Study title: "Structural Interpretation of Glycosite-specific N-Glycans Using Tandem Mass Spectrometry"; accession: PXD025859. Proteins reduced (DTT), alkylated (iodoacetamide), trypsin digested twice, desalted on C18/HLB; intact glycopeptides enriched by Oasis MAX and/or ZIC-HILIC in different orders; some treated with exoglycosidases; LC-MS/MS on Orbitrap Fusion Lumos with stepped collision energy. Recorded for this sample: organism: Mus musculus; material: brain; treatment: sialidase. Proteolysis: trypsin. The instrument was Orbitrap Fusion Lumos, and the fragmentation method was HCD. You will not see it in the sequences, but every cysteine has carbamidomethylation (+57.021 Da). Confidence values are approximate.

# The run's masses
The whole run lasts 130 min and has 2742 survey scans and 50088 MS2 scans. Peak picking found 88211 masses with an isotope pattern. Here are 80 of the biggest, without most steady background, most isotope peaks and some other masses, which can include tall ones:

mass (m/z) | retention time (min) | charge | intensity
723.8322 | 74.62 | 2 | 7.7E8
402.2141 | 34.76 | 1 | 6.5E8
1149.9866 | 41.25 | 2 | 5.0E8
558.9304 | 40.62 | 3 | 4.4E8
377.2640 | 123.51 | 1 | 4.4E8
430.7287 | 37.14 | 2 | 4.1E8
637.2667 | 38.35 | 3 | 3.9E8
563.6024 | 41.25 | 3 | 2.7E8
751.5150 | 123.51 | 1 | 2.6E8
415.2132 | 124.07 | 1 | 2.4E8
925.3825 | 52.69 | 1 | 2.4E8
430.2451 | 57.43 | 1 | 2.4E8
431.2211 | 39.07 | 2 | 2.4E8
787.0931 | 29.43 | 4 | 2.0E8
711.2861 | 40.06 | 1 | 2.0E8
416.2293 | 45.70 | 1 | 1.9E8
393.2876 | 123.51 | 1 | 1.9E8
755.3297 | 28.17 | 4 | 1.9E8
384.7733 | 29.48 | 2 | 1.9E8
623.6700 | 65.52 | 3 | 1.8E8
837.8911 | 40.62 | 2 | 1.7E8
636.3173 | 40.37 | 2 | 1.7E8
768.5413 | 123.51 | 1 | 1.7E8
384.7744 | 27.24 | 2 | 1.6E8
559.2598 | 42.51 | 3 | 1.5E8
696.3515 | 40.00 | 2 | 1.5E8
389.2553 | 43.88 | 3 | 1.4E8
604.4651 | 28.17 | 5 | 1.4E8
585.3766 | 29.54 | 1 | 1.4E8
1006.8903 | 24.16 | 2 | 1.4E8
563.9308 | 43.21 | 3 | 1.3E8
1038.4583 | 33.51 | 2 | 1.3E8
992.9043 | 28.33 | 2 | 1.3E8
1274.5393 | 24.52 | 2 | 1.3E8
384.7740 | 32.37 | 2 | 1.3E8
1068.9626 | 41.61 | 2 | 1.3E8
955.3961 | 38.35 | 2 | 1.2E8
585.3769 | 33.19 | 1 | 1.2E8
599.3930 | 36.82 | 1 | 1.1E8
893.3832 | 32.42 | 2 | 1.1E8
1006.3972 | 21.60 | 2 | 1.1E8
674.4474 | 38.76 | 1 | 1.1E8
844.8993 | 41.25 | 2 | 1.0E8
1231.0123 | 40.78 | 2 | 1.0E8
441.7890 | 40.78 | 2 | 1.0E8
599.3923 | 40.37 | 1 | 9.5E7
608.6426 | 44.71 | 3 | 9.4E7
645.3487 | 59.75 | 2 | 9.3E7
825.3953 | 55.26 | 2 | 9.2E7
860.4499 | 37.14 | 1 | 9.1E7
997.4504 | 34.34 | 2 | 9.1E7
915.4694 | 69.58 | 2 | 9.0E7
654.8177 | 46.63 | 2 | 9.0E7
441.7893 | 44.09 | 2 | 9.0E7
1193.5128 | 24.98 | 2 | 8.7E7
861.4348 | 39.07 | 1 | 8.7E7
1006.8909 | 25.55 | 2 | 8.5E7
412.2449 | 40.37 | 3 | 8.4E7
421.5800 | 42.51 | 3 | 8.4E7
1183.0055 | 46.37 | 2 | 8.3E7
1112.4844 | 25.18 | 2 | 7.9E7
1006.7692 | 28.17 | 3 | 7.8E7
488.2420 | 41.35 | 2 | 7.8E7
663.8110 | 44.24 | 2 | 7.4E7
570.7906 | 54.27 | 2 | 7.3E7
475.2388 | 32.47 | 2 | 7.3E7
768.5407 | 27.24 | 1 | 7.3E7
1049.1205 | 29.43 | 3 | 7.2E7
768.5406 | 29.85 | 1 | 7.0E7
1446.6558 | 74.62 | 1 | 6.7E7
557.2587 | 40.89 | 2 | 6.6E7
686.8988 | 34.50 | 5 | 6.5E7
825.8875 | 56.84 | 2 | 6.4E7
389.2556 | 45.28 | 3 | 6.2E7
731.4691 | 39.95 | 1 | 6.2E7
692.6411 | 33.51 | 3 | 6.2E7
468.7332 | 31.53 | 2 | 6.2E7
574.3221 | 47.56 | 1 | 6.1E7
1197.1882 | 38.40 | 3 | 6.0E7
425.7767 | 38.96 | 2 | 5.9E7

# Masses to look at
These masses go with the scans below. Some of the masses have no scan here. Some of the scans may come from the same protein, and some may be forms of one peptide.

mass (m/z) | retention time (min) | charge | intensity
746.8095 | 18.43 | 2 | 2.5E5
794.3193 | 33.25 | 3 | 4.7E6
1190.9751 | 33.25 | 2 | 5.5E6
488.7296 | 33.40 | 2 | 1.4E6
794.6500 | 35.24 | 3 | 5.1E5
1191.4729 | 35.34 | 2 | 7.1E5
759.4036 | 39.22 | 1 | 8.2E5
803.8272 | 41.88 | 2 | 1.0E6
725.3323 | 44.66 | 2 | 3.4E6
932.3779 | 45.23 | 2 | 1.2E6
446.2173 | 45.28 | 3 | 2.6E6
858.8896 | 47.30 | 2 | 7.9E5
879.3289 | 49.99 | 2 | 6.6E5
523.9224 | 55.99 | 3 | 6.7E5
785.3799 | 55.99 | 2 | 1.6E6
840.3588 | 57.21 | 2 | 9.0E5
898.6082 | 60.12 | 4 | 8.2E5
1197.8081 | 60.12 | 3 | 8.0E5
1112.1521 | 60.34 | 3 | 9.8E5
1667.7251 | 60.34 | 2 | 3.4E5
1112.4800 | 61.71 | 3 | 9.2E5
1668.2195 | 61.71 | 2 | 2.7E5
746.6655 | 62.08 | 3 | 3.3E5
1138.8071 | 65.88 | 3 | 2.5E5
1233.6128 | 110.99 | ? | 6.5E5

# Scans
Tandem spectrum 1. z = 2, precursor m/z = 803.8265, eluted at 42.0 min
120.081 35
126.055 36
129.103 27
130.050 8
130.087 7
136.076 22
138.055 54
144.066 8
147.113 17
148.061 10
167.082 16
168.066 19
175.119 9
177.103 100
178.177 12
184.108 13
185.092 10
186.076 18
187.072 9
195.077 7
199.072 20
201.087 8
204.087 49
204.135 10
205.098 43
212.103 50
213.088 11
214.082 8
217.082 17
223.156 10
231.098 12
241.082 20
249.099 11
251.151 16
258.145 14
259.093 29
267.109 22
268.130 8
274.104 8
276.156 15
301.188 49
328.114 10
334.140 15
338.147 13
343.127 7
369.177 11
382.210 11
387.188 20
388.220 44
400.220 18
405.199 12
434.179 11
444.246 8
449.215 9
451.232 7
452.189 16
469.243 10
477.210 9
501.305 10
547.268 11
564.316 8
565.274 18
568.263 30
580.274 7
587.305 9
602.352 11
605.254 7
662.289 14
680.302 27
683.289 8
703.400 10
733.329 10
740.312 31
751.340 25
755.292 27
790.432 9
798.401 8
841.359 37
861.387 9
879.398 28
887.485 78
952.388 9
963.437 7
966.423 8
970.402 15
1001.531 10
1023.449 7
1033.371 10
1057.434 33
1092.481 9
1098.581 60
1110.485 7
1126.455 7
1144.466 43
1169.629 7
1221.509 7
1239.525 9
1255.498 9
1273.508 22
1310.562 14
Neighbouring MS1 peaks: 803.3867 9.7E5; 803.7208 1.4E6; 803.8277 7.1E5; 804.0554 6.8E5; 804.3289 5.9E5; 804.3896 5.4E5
Candidate sequences:
* GFEESSETGDYEEK: 0.99
Protein: Microtubule-associated protein 1B (Map1b, P14873)
Marked peaks:
- imm(F), 120.081
- y1-H2O, 129.103
- y1-NH3, 130.087
- imm(Y), 136.076
- y1, 147.113
- a2, 177.103
- b2, 205.098
- y2-H2O, 258.145
- int TGD, 274.104
- y2, 276.156
- b3, 334.140
- y3-H2O, 387.188
- y3, 405.199
- y4, 568.263
- y5, 683.289
- y6, 740.312
- y7, 841.359
- y8-H2O, 952.388
- y8, 970.402
- y9, 1057.434
- y10-H2O, 1126.455
- y10, 1144.466
- y11-H2O, 1255.498
- y11, 1273.508

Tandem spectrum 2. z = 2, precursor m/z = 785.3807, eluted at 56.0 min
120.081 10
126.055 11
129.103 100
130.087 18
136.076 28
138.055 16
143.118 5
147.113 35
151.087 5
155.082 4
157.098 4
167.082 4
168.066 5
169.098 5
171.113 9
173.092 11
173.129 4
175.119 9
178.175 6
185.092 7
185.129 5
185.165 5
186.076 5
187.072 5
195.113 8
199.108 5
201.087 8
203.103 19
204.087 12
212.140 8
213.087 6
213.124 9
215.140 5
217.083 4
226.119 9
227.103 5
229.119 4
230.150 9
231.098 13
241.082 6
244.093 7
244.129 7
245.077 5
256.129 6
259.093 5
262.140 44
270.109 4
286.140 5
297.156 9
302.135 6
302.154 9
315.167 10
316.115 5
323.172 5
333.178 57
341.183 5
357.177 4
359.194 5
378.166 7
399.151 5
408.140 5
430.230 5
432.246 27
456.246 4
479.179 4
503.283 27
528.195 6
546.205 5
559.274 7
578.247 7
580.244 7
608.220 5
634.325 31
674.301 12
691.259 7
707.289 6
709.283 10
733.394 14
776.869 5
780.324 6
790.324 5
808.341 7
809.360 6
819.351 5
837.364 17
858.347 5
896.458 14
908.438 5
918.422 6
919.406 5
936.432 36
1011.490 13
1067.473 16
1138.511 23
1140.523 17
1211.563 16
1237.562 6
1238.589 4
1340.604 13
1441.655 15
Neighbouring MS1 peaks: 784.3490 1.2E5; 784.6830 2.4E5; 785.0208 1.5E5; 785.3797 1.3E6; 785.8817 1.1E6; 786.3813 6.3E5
Candidate sequences:
* KTEAEDYVMAVADK: 0.99
Protein: Microtubule-associated protein 1B (Map1b, P14873)
Marked peaks:
- y1-H2O, 129.103
- y1-NH3, 130.087
- imm(Y), 136.076
- int AV-CO, 143.118
- y1, 147.113
- int AV, 171.113
- int EA-CO, 173.092
- int AD, 187.072
- int EA, 201.087
- int TE-CO, 203.103
- b2-H2O, 212.140
- int TE-H2O, 213.087
- b2-NH3, 213.124
- int ED-CO, 217.083
- b2, 230.150
- int TE, 231.098
- y2-H2O, 244.129
- int ED, 245.077
- y2, 262.140
- int VAD, 286.140
- int TEA, 302.135
- int VMA, 302.154
- y3-H2O, 315.167
- int AED, 316.115
- y3, 333.178
- b3-H2O, 341.183
- int AVAD, 357.177
- b3, 359.194
- int DYV, 378.166
- int EDY, 408.140
- b4, 430.230
- y4, 432.246
- int AEDY, 479.179
- y5, 503.283
- b5, 559.274
- y6, 634.325
- b6, 674.301
- y7, 733.394
- precursor-NH3++, 776.869
- b7-H2O, 819.351
- b7, 837.364
- y8, 896.458
- a8, 908.438
- b8-H2O, 918.422
- b8-NH3, 919.406
- b8, 936.432
- y9, 1011.490
- b9, 1067.473
- b10, 1138.511
- y10, 1140.523
- y11, 1211.563
- y12, 1340.604
- y13, 1441.655

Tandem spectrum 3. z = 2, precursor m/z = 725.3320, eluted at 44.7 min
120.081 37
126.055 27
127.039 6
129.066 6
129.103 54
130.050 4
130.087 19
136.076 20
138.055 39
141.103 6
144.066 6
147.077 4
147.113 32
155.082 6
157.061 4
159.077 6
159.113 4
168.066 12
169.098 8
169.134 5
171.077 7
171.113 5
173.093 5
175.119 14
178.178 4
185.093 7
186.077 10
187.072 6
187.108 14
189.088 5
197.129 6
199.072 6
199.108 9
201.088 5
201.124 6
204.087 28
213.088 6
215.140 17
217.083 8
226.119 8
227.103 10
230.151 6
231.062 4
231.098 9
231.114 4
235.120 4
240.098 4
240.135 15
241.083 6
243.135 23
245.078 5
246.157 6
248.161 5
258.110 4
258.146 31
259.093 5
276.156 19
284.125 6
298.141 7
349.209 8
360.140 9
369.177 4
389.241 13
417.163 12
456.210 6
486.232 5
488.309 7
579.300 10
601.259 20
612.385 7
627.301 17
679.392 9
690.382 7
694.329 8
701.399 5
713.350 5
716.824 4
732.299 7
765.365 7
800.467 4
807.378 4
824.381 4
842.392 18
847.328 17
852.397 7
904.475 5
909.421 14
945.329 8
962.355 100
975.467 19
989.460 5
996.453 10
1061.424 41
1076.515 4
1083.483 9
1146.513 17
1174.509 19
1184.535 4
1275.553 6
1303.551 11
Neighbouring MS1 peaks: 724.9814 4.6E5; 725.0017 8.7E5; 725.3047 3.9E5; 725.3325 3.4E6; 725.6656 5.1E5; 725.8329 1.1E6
Candidate sequences:
* RAEEDMDDVLEK: 0.99
Protein: Microtubule-associated protein 1B (Map1b, P14873)
Marked peaks:
- y1-H2O, 129.103
- y1-NH3, 130.087
- y1, 147.113
- y2-H2O, 258.146
- y2, 276.156
- y3, 389.241
- b4, 486.232
- y4, 488.309
- b5, 601.259
- precursor-NH3++, 716.824
- b6, 732.299
- b7, 847.328
- b8-NH3, 945.329
- b8, 962.355
- b9, 1061.424
- a10, 1146.513
- b10, 1174.509
- y11-H2O, 1275.553
- b11, 1303.551

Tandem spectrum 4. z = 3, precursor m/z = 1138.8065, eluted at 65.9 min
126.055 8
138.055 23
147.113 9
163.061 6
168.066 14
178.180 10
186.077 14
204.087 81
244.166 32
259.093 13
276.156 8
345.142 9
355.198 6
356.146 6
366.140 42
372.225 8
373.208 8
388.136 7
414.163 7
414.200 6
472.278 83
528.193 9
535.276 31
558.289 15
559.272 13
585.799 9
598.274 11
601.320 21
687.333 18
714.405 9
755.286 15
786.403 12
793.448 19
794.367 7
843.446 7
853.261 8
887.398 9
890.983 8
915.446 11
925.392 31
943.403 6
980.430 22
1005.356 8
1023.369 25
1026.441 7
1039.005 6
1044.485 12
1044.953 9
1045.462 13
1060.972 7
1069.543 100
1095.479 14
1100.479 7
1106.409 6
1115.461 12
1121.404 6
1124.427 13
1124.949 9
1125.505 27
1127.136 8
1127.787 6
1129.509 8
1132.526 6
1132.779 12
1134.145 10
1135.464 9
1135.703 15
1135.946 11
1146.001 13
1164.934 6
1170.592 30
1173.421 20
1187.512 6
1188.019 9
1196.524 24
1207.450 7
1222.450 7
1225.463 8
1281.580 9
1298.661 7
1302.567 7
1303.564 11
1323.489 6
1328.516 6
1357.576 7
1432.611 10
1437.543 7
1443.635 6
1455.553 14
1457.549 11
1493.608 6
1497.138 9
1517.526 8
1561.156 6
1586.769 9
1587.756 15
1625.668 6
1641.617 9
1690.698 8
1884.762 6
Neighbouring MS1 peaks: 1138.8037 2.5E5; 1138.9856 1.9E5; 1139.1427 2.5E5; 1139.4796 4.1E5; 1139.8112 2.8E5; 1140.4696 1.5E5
Candidate sequences:
* GSAES[Phospho]PDEGITTTEGEGECEQTPEELEPVEK: 0.95
Protein: Microtubule-associated protein 1B (Map1b, P14873)
Marked peaks:
- y1, 147.113
- int EE, 259.093
- y2, 276.156
- b4, 345.142
- int PEE, 356.146
- int GITT, 373.208
- b5-H3PO4, 414.163
- y4, 472.278
- y9++, 535.276
- y10++, 585.799
- int PEELE, 598.274
- y5, 601.320
- y6, 714.405
- b8-H3PO4, 755.286
- y13++, 794.367
- y7, 843.446
- b8, 853.261
- y15++, 887.398
- b10-H3PO4, 925.392
- y16-NH3++, 943.403
- y17++, 980.430
- b10-H2O, 1005.356
- b10, 1023.369
- b11-H3PO4, 1026.441
- y18++, 1044.953
- y18++ isotope, 1045.462
- y9, 1069.543
- y19++, 1095.479
- b11-H2O, 1106.409
- b11, 1124.427
- y20++, 1146.001
- y10, 1170.592
- y21-H2O++, 1187.512
- y21-NH3++, 1188.019
- y21++, 1196.524
- b12-H2O, 1207.450
- b12, 1225.463
- y23++, 1281.580
- y11, 1298.661
- b14-H3PO4, 1357.576
- b14-H2O, 1437.543
- y26-NH3++, 1443.635
- b14, 1455.553
- b16, 1641.617

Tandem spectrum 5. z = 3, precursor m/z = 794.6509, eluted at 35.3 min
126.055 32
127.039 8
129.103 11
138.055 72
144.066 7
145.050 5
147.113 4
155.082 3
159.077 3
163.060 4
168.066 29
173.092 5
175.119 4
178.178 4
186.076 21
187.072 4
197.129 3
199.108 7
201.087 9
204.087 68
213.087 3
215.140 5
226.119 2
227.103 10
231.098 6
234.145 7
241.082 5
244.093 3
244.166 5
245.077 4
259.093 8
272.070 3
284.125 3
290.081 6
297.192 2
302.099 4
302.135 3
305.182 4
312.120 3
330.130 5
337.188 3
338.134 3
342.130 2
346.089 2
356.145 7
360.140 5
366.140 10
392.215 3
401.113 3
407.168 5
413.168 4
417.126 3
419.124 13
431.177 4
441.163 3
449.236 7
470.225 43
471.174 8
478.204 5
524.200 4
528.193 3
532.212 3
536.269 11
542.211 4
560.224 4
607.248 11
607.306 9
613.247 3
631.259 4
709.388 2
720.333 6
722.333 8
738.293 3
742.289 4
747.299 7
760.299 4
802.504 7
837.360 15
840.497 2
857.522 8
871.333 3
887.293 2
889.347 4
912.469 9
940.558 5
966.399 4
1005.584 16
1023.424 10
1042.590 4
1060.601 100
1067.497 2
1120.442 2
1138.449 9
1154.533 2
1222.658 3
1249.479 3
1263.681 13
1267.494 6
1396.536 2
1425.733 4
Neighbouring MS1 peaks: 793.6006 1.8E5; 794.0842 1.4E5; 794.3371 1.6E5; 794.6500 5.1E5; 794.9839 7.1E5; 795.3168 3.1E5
Candidate sequences:
* AETEEAEEPEEDGEDN[Deamidated]ASGSASK: 0.99
Protein: Microtubule-associated protein 1B (Map1b, P14873)
Marked peaks:
- y1-H2O, 129.103
- y1, 147.113
- a2, 173.092
- b2, 201.087
- y2, 234.145
- b3-H2O, 284.125
- int EDG, 302.099
- b3, 302.135
- y3, 305.182
- int EEA-H2O, 312.120
- int EEA, 330.130
- int EEP-H2O, 338.134
- int ETE-H2O, 342.130
- int EEP, 356.145
- int ETE, 360.140
- y4, 392.215
- b4-H2O, 413.168
- int DGED, 417.126
- b4, 431.177
- y5, 449.236
- int PEED, 471.174
- int PEEDG, 528.193
- y6, 536.269
- b5-H2O, 542.211
- b5, 560.224
- y7, 607.306
- b6-H2O, 613.247
- b6, 631.259
- y8, 722.333
- y15-H2O++, 738.293
- b7-H2O, 742.289
- y15++, 747.299
- b7, 760.299
- y9, 837.360
- b8-H2O, 871.333
- b8, 889.347
- y10, 966.399
- y11, 1023.424
- y12-H2O, 1120.442
- y12, 1138.449
- y13-H2O, 1249.479
- y13, 1267.494
- y14, 1396.536

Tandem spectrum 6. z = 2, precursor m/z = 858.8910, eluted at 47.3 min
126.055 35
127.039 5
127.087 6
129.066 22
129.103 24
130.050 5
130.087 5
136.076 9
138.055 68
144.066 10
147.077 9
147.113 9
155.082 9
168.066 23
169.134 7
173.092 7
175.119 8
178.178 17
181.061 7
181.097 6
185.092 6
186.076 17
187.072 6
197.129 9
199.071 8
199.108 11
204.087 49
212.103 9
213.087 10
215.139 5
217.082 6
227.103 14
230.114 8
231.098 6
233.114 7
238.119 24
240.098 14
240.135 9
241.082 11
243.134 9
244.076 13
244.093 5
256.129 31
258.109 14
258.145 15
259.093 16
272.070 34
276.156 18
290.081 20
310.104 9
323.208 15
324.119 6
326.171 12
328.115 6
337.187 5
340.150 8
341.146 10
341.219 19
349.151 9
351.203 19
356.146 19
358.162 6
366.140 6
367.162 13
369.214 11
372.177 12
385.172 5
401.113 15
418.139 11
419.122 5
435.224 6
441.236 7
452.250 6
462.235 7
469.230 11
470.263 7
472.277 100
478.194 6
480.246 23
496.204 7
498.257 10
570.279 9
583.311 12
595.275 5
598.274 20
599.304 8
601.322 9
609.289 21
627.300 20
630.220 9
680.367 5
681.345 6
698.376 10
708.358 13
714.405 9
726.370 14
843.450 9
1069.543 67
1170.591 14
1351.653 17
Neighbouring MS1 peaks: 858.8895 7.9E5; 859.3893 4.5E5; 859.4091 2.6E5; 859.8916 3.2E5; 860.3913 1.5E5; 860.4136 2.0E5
Against scan 4, this peptide measures about 1697.63 Da lighter. Recurring here: scan 4's y1, y2, y4, y5, y6, y7, y9 and y10.
Candidate sequences:
* ECEQTPEELEPVEK: 0.99
Protein: Microtubule-associated protein 1B (Map1b, P14873)
Marked peaks:
- y1-H2O, 129.103
- y1-NH3, 130.087
- y1, 147.113
- y2-H2O, 258.145
- b2-H2O, 272.070
- y2, 276.156
- b2, 290.081
- int EPV, 326.171
- int PEE, 356.146
- int EEL, 372.177
- b3-H2O, 401.113
- int CEQ, 418.139
- b3, 419.122
- int PEEL, 469.230
- y4, 472.277
- y5-H2O, 583.311
- int PEELE, 598.274
- y5, 601.322
- b5-H2O, 630.220
- y6, 714.405
- y7, 843.450
- y9, 1069.543
- y10, 1170.591

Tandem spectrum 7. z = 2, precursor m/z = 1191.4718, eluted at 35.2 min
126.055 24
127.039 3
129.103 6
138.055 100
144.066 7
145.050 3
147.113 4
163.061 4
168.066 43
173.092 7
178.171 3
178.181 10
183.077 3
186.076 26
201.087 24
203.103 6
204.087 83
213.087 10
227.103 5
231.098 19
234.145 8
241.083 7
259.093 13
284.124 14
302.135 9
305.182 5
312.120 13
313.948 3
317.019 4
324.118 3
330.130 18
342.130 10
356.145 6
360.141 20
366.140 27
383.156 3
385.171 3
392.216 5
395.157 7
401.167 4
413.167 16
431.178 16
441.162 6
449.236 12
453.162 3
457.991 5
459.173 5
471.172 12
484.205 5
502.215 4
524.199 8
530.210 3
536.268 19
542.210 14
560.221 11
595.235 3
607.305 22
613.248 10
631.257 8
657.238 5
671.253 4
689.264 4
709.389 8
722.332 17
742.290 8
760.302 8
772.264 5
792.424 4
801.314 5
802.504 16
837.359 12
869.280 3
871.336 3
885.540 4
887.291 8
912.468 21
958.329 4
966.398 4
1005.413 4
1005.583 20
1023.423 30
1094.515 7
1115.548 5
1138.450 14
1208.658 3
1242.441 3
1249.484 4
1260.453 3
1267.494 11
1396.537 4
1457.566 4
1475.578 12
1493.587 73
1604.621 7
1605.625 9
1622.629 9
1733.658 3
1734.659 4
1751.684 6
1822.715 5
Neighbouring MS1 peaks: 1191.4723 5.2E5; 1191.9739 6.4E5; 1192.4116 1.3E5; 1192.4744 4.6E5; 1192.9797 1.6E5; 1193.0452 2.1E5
Same neutral mass as scan 5, in a different charge state and at about the same time. Recurring here: scan 5's y7, y8, y9, y10, y11, y12, y13 and y14.
Candidate sequences:
* AETEEAEEPEEDGEDN[Deamidated]ASGSASK: 0.99
Protein: Microtubule-associated protein 1B (Map1b, P14873)
Marked peaks:
- y1-H2O, 129.103
- y1, 147.113
- a2, 173.092
- b2-H2O, 183.077
- b2, 201.087
- y2, 234.145
- b3-H2O, 284.124
- b3, 302.135
- y3, 305.182
- int EEA-H2O, 312.120
- int EEA, 330.130
- int ETE-H2O, 342.130
- int EEP, 356.145
- int ETE, 360.141
- y4, 392.216
- b4-H2O, 413.167
- b4, 431.178
- y5, 449.236
- int EEAE, 459.173
- int PEED, 471.172
- y6, 536.268
- b5-H2O, 542.210
- b5, 560.221
- y7, 607.305
- b6-H2O, 613.248
- b6, 631.257
- int PEEDGE, 657.238
- y8, 722.332
- b7-H2O, 742.290
- b7, 760.302
- y9, 837.359
- b8-H2O, 871.336
- y10, 966.398
- y11-H2O, 1005.413
- y11, 1023.423
- y12, 1138.450
- y13-H2O, 1249.484
- y13, 1267.494
- y14, 1396.537
- y15-H2O, 1475.578
- y15, 1493.587
- y16-H2O, 1604.621
- y16-H2O isotope, 1605.625
- y16, 1622.629
- y17-H2O, 1733.658
- y17-NH3, 1734.659
- y17, 1751.684
- y18, 1822.715

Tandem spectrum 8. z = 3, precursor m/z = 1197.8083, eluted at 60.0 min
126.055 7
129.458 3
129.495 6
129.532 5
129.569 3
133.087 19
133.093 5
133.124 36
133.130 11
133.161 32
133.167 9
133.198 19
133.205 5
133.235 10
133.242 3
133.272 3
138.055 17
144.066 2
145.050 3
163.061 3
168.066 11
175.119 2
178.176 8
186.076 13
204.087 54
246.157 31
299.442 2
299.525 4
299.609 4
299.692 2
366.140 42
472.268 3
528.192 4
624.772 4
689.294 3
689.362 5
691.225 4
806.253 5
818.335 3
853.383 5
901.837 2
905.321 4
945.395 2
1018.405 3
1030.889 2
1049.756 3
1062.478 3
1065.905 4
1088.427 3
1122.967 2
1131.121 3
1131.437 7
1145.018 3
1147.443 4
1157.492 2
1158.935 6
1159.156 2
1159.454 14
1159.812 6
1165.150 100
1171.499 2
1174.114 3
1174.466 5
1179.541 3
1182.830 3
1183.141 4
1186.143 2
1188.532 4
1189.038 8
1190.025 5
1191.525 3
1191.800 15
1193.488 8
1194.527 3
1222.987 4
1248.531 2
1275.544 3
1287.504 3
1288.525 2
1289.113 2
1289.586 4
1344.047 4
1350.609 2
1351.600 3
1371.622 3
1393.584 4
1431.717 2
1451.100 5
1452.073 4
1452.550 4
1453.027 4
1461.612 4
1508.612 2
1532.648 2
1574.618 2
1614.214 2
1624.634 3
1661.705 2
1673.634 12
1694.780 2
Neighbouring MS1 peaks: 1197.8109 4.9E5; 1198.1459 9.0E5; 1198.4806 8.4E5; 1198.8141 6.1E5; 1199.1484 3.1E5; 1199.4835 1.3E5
Candidate sequences:
* AEEDMDDVLEKGEAEQS[Phospho]EEEGEEEDKAEDAR: 0.98
Protein: Microtubule-associated protein 1B (Map1b, P14873)
Marked peaks:
- y1, 175.119
- y2, 246.157
- y11++, 624.772
- y12++, 689.294
- y6, 689.362
- b6, 691.225
- b7, 806.253
- y14++, 818.335
- y15++, 901.837
- b8, 905.321
- b9, 1018.405
- y9, 1062.478
- y18++, 1065.905
- b10, 1147.443
- y20++, 1158.935
- precursor-H3PO4+++, 1165.150
- y10, 1191.525
- precursor-H2O+++, 1191.800
- y21++, 1222.987
- y11, 1248.531
- b11, 1275.544
- y22++, 1287.504
- y23++, 1344.047
- y24++, 1393.584
- y25++, 1451.100
- b13, 1461.612
- y26++, 1508.612
- b14, 1532.648
- b29-H3PO4++, 1624.634
- b15, 1661.705
- b29++, 1673.634

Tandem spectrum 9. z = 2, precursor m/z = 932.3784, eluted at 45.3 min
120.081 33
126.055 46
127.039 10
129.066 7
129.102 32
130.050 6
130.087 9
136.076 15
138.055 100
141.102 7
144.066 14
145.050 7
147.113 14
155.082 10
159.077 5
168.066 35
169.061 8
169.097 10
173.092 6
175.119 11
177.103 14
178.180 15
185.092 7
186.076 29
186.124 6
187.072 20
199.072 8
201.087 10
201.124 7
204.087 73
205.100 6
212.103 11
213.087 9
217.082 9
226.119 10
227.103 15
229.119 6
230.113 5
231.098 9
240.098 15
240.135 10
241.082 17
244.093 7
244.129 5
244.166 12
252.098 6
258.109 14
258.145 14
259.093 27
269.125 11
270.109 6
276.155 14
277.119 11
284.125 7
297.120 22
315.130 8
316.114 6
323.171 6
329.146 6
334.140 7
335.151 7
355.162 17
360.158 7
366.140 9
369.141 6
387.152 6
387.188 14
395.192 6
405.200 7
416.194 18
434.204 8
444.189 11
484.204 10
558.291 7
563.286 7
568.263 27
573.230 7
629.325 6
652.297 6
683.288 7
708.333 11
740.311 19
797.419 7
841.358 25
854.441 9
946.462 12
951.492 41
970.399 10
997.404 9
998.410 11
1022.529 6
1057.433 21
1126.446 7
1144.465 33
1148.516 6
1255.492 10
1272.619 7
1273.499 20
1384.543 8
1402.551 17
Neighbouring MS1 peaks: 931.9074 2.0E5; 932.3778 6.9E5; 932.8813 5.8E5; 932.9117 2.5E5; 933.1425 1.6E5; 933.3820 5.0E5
Compared with scan 1, the neutral mass is about 257.10 Da heavier. The peaks in common include that scan's y4, y5, y6, y7, y8, y9, y10 and y11.
Candidate sequences:
* EGAGFEESSETGDYEEK: 0.99
Protein: Microtubule-associated protein 1B (Map1b, P14873)
Marked peaks:
- imm(F), 120.081
- y1-H2O, 129.102
- y1-NH3, 130.087
- imm(Y), 136.076
- y1, 147.113
- a2, 159.077
- b2-H2O, 169.061
- b2, 187.072
- a3, 230.113
- b3-H2O, 240.098
- b3, 258.109
- y2-H2O, 258.145
- y2, 276.155
- b4-H2O, 297.120
- b4, 315.130
- int GFE, 334.140
- y3-H2O, 387.188
- y3, 405.200
- b5-H2O, 444.189
- y4, 568.263
- b6-H2O, 573.230
- y5, 683.288
- y6, 740.311
- y7, 841.358
- y8, 970.399
- y9, 1057.433
- y10-H2O, 1126.446
- y10, 1144.465
- y11-H2O, 1255.492
- y11, 1273.499
- y12-H2O, 1384.543
- y12, 1402.551

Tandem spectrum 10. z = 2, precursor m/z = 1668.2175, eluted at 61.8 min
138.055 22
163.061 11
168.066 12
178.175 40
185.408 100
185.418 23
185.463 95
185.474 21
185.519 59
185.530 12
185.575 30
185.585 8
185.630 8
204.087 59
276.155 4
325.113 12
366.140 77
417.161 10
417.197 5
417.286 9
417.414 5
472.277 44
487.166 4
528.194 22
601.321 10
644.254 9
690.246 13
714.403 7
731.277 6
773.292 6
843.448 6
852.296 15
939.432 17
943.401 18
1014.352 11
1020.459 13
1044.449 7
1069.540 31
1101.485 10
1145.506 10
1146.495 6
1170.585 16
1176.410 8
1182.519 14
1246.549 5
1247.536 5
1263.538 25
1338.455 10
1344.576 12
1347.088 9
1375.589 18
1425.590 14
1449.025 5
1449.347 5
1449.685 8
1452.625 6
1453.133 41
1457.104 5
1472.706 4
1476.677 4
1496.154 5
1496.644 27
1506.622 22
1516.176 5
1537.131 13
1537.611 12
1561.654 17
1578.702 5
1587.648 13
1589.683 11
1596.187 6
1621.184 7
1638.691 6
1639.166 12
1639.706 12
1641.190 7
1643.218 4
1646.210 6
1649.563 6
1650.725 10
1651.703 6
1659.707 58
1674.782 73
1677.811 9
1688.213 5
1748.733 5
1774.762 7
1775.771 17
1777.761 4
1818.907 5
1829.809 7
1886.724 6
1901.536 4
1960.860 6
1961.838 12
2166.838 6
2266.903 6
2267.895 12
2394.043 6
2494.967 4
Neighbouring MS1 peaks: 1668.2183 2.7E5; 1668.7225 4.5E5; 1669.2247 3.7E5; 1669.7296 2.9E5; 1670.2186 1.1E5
Compared with scan 4, this peptide measures about 78.98 Da lighter. Shared peaks include that scan's y2, y4, y5, y6, y7, y9 and y10.
Candidate sequences:
* GSAESPDEGITTTEGEGECEQ[Deamidated]TPEELEPVEK: 0.95
Protein: Microtubule-associated protein 1B (Map1b, P14873)
Marked peaks:
- y2, 276.155
- int TEGE, 417.161
- y4, 472.277
- y5, 601.321
- b7, 644.254
- y6, 714.403
- b8, 773.292
- y7, 843.448
- b10, 943.401
- b11, 1044.449
- y9, 1069.540
- b12, 1145.506
- y20++, 1146.495
- y10, 1170.585
- b13, 1246.549
- b14, 1375.589
- y26++, 1452.625
- y27++, 1496.154
- b16, 1561.654
- y29++, 1596.187
- y30++, 1639.706
- precursor-NH3++, 1659.707
- y15, 1774.762
- y17, 1960.860
- b22, 2266.903
- b22 isotope, 2267.895

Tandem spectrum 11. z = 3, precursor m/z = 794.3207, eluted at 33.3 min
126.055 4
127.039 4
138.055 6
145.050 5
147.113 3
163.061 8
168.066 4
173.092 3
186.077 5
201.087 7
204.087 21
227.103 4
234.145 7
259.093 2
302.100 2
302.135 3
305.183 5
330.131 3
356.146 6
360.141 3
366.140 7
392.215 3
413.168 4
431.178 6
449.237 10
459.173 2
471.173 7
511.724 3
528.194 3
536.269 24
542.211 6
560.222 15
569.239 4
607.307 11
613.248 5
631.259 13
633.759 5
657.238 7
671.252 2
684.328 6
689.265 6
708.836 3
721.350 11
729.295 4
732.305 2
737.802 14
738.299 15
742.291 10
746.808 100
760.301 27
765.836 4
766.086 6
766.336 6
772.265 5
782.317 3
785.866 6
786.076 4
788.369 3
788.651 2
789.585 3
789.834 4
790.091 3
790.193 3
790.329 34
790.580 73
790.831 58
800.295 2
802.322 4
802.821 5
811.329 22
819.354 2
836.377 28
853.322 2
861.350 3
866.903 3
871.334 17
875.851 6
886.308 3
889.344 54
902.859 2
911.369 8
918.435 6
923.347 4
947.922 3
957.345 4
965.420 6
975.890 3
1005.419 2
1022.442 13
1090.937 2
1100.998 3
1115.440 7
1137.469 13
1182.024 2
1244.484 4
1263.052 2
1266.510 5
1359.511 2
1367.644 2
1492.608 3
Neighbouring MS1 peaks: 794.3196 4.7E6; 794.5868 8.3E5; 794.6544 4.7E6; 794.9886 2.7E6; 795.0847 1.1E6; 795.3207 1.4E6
Relative to scan 7, the neutral mass is about 0.99 Da lighter. Shared peaks include that scan's b7, y1, y2, y3, y4, y5, y6 and y7. Shifted by that mass: scan 7's y8 to 721.350, y9 to 836.377, y10 to 965.420, y11 to 1022.442, y12 to 1137.469.
Candidate sequences:
* AETEEAEEPEEDGEDNASGSASK: 0.99
Protein: Microtubule-associated protein 1B (Map1b, P14873)
Marked peaks:
- y1, 147.113
- a2, 173.092
- b2, 201.087
- int EP, 227.103
- y2, 234.145
- int EE, 259.093
- int EDG, 302.100
- b3, 302.135
- y3, 305.183
- int EEA, 330.131
- int EEP, 356.146
- int ETE, 360.141
- y4, 392.215
- b4-H2O, 413.168
- b4, 431.178
- y5, 449.237
- int EEAE, 459.173
- int PEED, 471.173
- y11++, 511.724
- int PEEDG, 528.194
- y6, 536.269
- b5-H2O, 542.211
- b5, 560.222
- y12++, 569.239
- y7, 607.307
- b6-H2O, 613.248
- b6, 631.259
- y13++, 633.759
- int PEEDGE, 657.238
- y8, 721.350
- a7, 732.305
- y15-H2O++, 737.802
- y15-NH3++, 738.299
- b7-H2O, 742.291
- y15++, 746.808
- b7, 760.301
- precursor-NH3+++, 788.651
- y16-H2O++, 802.322
- y16-NH3++, 802.821
- y16++, 811.329
- y9-NH3, 819.354
- y9, 836.377
- a8, 861.350
- b8-H2O, 871.334
- y17++, 875.851
- b8, 889.344
- y18-NH3++, 902.859
- y18++, 911.369
- y10, 965.420
- y19++, 975.890
- y11-NH3, 1005.419
- y11, 1022.442
- y21++, 1090.937
- b10, 1115.440
- y12, 1137.469
- b11, 1244.484
- y13, 1266.510
- b12, 1359.511
- y15, 1492.608

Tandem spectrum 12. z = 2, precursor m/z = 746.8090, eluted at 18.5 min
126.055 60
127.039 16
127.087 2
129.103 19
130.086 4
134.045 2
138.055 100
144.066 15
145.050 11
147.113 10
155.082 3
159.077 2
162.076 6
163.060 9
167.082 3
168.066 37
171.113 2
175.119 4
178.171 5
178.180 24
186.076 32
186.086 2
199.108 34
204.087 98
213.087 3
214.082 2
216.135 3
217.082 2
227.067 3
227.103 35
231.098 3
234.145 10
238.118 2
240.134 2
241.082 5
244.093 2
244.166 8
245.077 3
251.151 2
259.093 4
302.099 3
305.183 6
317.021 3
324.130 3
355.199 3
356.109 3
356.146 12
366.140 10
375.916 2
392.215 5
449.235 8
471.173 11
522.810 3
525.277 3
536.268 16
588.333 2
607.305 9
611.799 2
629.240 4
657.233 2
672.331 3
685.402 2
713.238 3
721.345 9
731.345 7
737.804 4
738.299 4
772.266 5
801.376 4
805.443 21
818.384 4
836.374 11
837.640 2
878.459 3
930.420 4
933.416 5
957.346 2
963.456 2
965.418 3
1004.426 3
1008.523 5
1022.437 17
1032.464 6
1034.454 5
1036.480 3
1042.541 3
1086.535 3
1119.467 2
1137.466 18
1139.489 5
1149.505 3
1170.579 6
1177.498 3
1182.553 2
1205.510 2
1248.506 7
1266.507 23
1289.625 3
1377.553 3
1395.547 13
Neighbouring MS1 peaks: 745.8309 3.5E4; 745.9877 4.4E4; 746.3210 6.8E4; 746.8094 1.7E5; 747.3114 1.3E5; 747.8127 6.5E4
Against scan 11, the neutral mass is about 888.34 Da lighter. Recurring here: that scan's y6, y7, y8, y9, y10, y11, y12 and y13. Shifted by that mass: that scan's b10 to 227.103 (b2 here), b11 to 356.146 (b3 here), b12 to 471.173 (b4 here).
Candidate sequences:
* PEEDGEDNASGSASK: 0.99
Protein: Microtubule-associated protein 1B (Map1b, P14873)
Marked peaks:
- y1-H2O, 129.103
- y1-NH3, 130.086
- y1, 147.113
- a2, 199.108
- y2-H2O, 216.135
- b2, 227.103
- y2, 234.145
- int EDG, 302.099
- y3, 305.183
- b3, 356.146
- y4, 392.215
- y5, 449.235
- b4, 471.173
- y6, 536.268
- y7, 607.305
- a6, 629.240
- b6, 657.233
- y8, 721.345
- precursor-H2O++, 737.804
- precursor-NH3++, 738.299
- b7, 772.266
- y9, 836.374
- b9, 957.346
- y10, 965.418
- y11-H2O, 1004.426
- y11, 1022.437
- y12, 1137.466
- y13-H2O, 1248.506
- y13, 1266.507
- y14-H2O, 1377.553
- y14, 1395.547

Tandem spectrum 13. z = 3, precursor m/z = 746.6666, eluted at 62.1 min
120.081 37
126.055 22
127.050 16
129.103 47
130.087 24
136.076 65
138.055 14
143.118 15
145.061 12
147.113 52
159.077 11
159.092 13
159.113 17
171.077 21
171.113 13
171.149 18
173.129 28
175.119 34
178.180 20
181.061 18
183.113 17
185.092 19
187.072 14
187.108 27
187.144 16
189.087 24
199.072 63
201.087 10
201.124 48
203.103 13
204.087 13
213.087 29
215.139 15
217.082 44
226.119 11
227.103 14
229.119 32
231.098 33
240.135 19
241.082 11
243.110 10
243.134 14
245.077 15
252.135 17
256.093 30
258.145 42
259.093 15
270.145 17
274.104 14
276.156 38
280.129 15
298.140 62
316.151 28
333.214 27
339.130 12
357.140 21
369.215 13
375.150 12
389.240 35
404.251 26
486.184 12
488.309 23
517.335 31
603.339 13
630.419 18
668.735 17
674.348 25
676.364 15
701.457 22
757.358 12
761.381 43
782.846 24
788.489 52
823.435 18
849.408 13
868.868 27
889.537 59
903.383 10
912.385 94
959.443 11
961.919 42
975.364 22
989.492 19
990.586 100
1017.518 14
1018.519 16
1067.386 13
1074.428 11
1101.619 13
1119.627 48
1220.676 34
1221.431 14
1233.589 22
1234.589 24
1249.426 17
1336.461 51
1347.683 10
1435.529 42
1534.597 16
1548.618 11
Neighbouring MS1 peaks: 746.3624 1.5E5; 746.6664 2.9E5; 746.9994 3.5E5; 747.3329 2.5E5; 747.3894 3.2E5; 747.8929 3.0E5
Relative to scan 3, this peptide measures about 788.33 Da heavier. Shared peaks include that scan's y1, y2, y3 and y4.
Candidate sequences:
* ESVVSGDDRAEEDMDDVLEK: 0.99
Protein: Microtubule-associated protein 1B (Map1b, P14873)
Marked peaks:
- y1-H2O, 129.103
- y1-NH3, 130.087
- y1, 147.113
- a2, 189.087
- b2-H2O, 199.072
- b2, 217.082
- y2-H2O, 258.145
- y2, 276.156
- b3-H2O, 298.140
- b3, 316.151
- y3, 389.240
- y4, 488.309
- y5, 603.339
- y13++, 782.846
- y7, 849.408
- y15++, 868.868
- y16-H2O++, 903.383
- y16++, 912.385
- y17++, 961.919

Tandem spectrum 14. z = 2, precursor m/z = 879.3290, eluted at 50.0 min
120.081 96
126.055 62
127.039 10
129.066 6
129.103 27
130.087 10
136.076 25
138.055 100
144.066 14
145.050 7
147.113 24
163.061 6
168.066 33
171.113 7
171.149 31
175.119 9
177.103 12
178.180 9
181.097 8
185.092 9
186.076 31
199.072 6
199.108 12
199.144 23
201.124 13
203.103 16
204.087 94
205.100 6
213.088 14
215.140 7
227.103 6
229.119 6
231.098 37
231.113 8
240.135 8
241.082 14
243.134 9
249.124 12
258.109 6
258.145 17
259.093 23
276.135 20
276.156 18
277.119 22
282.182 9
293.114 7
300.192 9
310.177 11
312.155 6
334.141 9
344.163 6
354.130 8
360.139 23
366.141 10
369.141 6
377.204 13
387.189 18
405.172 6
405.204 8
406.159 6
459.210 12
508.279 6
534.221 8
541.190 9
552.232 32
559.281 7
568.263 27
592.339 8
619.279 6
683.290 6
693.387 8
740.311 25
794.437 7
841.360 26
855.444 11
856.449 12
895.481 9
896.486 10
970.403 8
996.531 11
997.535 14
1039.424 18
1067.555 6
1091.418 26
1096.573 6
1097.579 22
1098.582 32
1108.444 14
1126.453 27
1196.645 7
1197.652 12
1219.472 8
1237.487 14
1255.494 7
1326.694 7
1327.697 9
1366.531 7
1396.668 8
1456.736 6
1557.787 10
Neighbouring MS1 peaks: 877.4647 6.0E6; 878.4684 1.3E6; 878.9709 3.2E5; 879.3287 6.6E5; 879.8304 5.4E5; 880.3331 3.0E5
Relative to scan 9, the neutral mass is about 106.10 Da lighter. The peaks in common include that scan's y1, y2, y3, y4, y5, y6, y7 and y8.
Candidate sequences:
* AGFEESS[Phospho]ETGDYEEK: 0.75
* AGFEES[Phospho]SETGDYEEK: 0.20
Protein: Microtubule-associated protein 1B (Map1b, P14873)
Marked peaks, assuming the first:
- imm(F), 120.081
- b2, 129.066
- y1-H2O, 129.103
- y1-NH3, 130.087
- imm(Y), 136.076
- y1, 147.113
- y2-H2O, 258.145
- b3, 276.135
- y2, 276.156
- int GFE, 334.141
- y3-H2O, 387.189
- y3, 405.204
- int FEE, 406.159
- b5, 534.221
- y4, 568.263
- y5, 683.290
- y6, 740.311
- y7, 841.360
- y8, 970.403
- y9-H3PO4, 1039.424
- y10-H3PO4, 1126.453

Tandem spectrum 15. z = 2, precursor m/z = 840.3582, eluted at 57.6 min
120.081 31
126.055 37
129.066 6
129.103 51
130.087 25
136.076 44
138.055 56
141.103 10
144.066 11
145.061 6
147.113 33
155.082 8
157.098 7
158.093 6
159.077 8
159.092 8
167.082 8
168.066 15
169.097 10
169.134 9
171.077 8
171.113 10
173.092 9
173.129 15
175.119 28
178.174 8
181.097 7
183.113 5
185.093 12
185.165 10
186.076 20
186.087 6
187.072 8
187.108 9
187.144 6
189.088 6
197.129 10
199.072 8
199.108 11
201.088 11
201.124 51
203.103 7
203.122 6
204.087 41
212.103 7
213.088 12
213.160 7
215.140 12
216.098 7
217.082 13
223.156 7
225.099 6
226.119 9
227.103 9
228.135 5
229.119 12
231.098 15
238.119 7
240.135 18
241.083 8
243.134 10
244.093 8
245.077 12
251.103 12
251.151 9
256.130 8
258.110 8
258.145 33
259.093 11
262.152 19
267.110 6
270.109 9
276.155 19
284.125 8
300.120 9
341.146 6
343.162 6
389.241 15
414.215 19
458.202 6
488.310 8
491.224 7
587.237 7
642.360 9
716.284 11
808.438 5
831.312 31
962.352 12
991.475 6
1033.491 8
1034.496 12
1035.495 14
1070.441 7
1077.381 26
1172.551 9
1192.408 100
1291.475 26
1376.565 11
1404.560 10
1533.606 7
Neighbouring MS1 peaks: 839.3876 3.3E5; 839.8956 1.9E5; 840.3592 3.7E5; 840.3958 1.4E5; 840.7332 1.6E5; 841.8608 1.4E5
Relative to scan 3, the neutral mass is about 230.05 Da heavier. The peaks in common include that scan's y1, y2, y3 and y4. Moved by the same mass: scan 3's b4 to 716.284 (b6 here), b5 to 831.312 (b7 here), b6 to 962.352 (b8 here), b7 to 1077.381 (b9 here), b8 to 1192.408 (b10 here).
Candidate sequences:
* DDRAEEDMDDVLEK: 0.99
Protein: Microtubule-associated protein 1B (Map1b, P14873)
Marked peaks:
- y1-H2O, 129.103
- y1-NH3, 130.087
- y1, 147.113
- y2-H2O, 258.145
- y2, 276.155
- y3, 389.241
- b4, 458.202
- y4, 488.310
- b5, 587.237
- b6, 716.284
- b7, 831.312
- b8, 962.352
- b9, 1077.381
- b10, 1192.408
- b11, 1291.475
- a12, 1376.565
- b12, 1404.560
- b13, 1533.606

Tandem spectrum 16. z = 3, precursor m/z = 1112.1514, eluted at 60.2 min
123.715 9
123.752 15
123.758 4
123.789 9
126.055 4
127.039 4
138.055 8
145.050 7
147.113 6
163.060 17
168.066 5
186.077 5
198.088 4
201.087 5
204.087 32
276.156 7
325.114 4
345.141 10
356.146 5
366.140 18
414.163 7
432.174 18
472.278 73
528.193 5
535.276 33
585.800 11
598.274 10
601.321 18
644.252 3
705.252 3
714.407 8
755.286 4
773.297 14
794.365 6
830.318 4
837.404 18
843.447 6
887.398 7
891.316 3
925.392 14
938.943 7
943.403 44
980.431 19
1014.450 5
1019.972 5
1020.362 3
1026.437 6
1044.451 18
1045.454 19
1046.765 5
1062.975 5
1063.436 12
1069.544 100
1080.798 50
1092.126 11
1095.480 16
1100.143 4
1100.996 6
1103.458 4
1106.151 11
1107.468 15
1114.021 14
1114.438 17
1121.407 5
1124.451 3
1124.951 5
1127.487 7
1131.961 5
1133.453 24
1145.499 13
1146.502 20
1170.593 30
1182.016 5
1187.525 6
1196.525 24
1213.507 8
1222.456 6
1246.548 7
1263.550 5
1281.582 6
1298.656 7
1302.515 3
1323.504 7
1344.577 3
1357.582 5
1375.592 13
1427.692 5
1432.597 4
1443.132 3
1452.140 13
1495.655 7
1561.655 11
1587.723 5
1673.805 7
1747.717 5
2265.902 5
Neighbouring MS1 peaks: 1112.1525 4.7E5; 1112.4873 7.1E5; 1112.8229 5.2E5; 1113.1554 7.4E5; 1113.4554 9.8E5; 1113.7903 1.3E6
Against scan 10, this peptide measures about 0.99 Da lighter. The peaks in common include scan 10's b16, y2, y4, y5, y6, y7, y9 and y10. Moved by the same mass, divided by the ion's charge: scan 10's b22 to 2265.902, y26++ to 1452.140, y27++ to 1495.655.
Candidate sequences:
* GSAESPDEGITTTEGEGECEQTPEELEPVEK: 0.99
Protein: Microtubule-associated protein 1B (Map1b, P14873)
Marked peaks:
- y1, 147.113
- b3-H2O, 198.088
- int AE, 201.087
- y2, 276.156
- b4, 345.141
- int PEE, 356.146
- b5-H2O, 414.163
- b5, 432.174
- y4, 472.278
- y9++, 535.276
- y10++, 585.800
- int PEELE, 598.274
- y5, 601.321
- b7, 644.252
- y6, 714.407
- b8-H2O, 755.286
- b8, 773.297
- y13++, 794.365
- b9, 830.318
- y7, 843.447
- y15++, 887.398
- b10-H2O, 925.392
- b10, 943.403
- y17++, 980.431
- b11-H2O, 1026.437
- b11, 1044.451
- b11 isotope, 1045.454
- y9, 1069.544
- y19++, 1095.480
- precursor-H2O+++, 1106.151
- b12-H2O, 1127.487
- b12, 1145.499
- y10, 1170.593
- y21-H2O++, 1187.525
- y21++, 1196.525
- b13, 1246.548
- y23++, 1281.582
- y11, 1298.656
- b14-H2O, 1357.582
- b14, 1375.592
- y12, 1427.692
- y26-H2O++, 1443.132
- y26++, 1452.140
- y27++, 1495.655
- b16, 1561.655
- y13, 1587.723
- b18, 1747.717
- b22, 2265.902

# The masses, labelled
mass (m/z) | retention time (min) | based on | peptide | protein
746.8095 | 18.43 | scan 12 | PEEDGEDNASGSASK | Map1b
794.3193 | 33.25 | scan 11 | AETEEAEEPEEDGEDNASGSASK | Map1b
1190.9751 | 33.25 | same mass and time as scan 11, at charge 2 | AETEEAEEPEEDGEDNASGSASK | Map1b
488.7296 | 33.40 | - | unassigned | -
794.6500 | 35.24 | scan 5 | AETEEAEEPEEDGEDN[Deamidated]ASGSASK | Map1b
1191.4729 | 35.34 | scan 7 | AETEEAEEPEEDGEDN[Deamidated]ASGSASK | Map1b
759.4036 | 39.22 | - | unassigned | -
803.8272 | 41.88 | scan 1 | GFEESSETGDYEEK | Map1b
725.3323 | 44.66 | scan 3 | RAEEDMDDVLEK | Map1b
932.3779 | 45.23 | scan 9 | EGAGFEESSETGDYEEK | Map1b
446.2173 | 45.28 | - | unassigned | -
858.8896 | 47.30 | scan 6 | ECEQTPEELEPVEK | Map1b
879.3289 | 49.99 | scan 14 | AGFEESS[Phospho]ETGDYEEK (site uncertain) | Map1b
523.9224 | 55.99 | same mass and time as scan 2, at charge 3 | KTEAEDYVMAVADK | Map1b
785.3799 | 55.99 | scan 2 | KTEAEDYVMAVADK | Map1b
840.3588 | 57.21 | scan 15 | DDRAEEDMDDVLEK | Map1b
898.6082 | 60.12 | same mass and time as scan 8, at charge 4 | AEEDMDDVLEKGEAEQS[Phospho]EEEGEEEDKAEDAR | Map1b
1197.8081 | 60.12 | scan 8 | AEEDMDDVLEKGEAEQS[Phospho]EEEGEEEDKAEDAR | Map1b
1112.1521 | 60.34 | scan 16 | GSAESPDEGITTTEGEGECEQTPEELEPVEK | Map1b
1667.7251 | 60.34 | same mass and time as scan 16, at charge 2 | GSAESPDEGITTTEGEGECEQTPEELEPVEK | Map1b
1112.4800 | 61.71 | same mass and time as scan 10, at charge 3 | GSAESPDEGITTTEGEGECEQ[Deamidated]TPEELEPVEK | Map1b
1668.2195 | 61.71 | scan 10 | GSAESPDEGITTTEGEGECEQ[Deamidated]TPEELEPVEK | Map1b
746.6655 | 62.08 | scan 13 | ESVVSGDDRAEEDMDDVLEK | Map1b
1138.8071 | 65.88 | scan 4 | GSAES[Phospho]PDEGITTTEGEGECEQTPEELEPVEK | Map1b
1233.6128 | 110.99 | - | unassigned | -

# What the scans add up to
- Scans 1, 2, 3, 4, 5, 6, 7, 8, 9, 10, 11, 12, 13, 14, 15 and 16: 12 peptides of Microtubule-associated protein 1B (Map1b, P14873). These scans cover residues 884-914, 926-965, 988-1027 and 1035-1048 of its 2464 residues.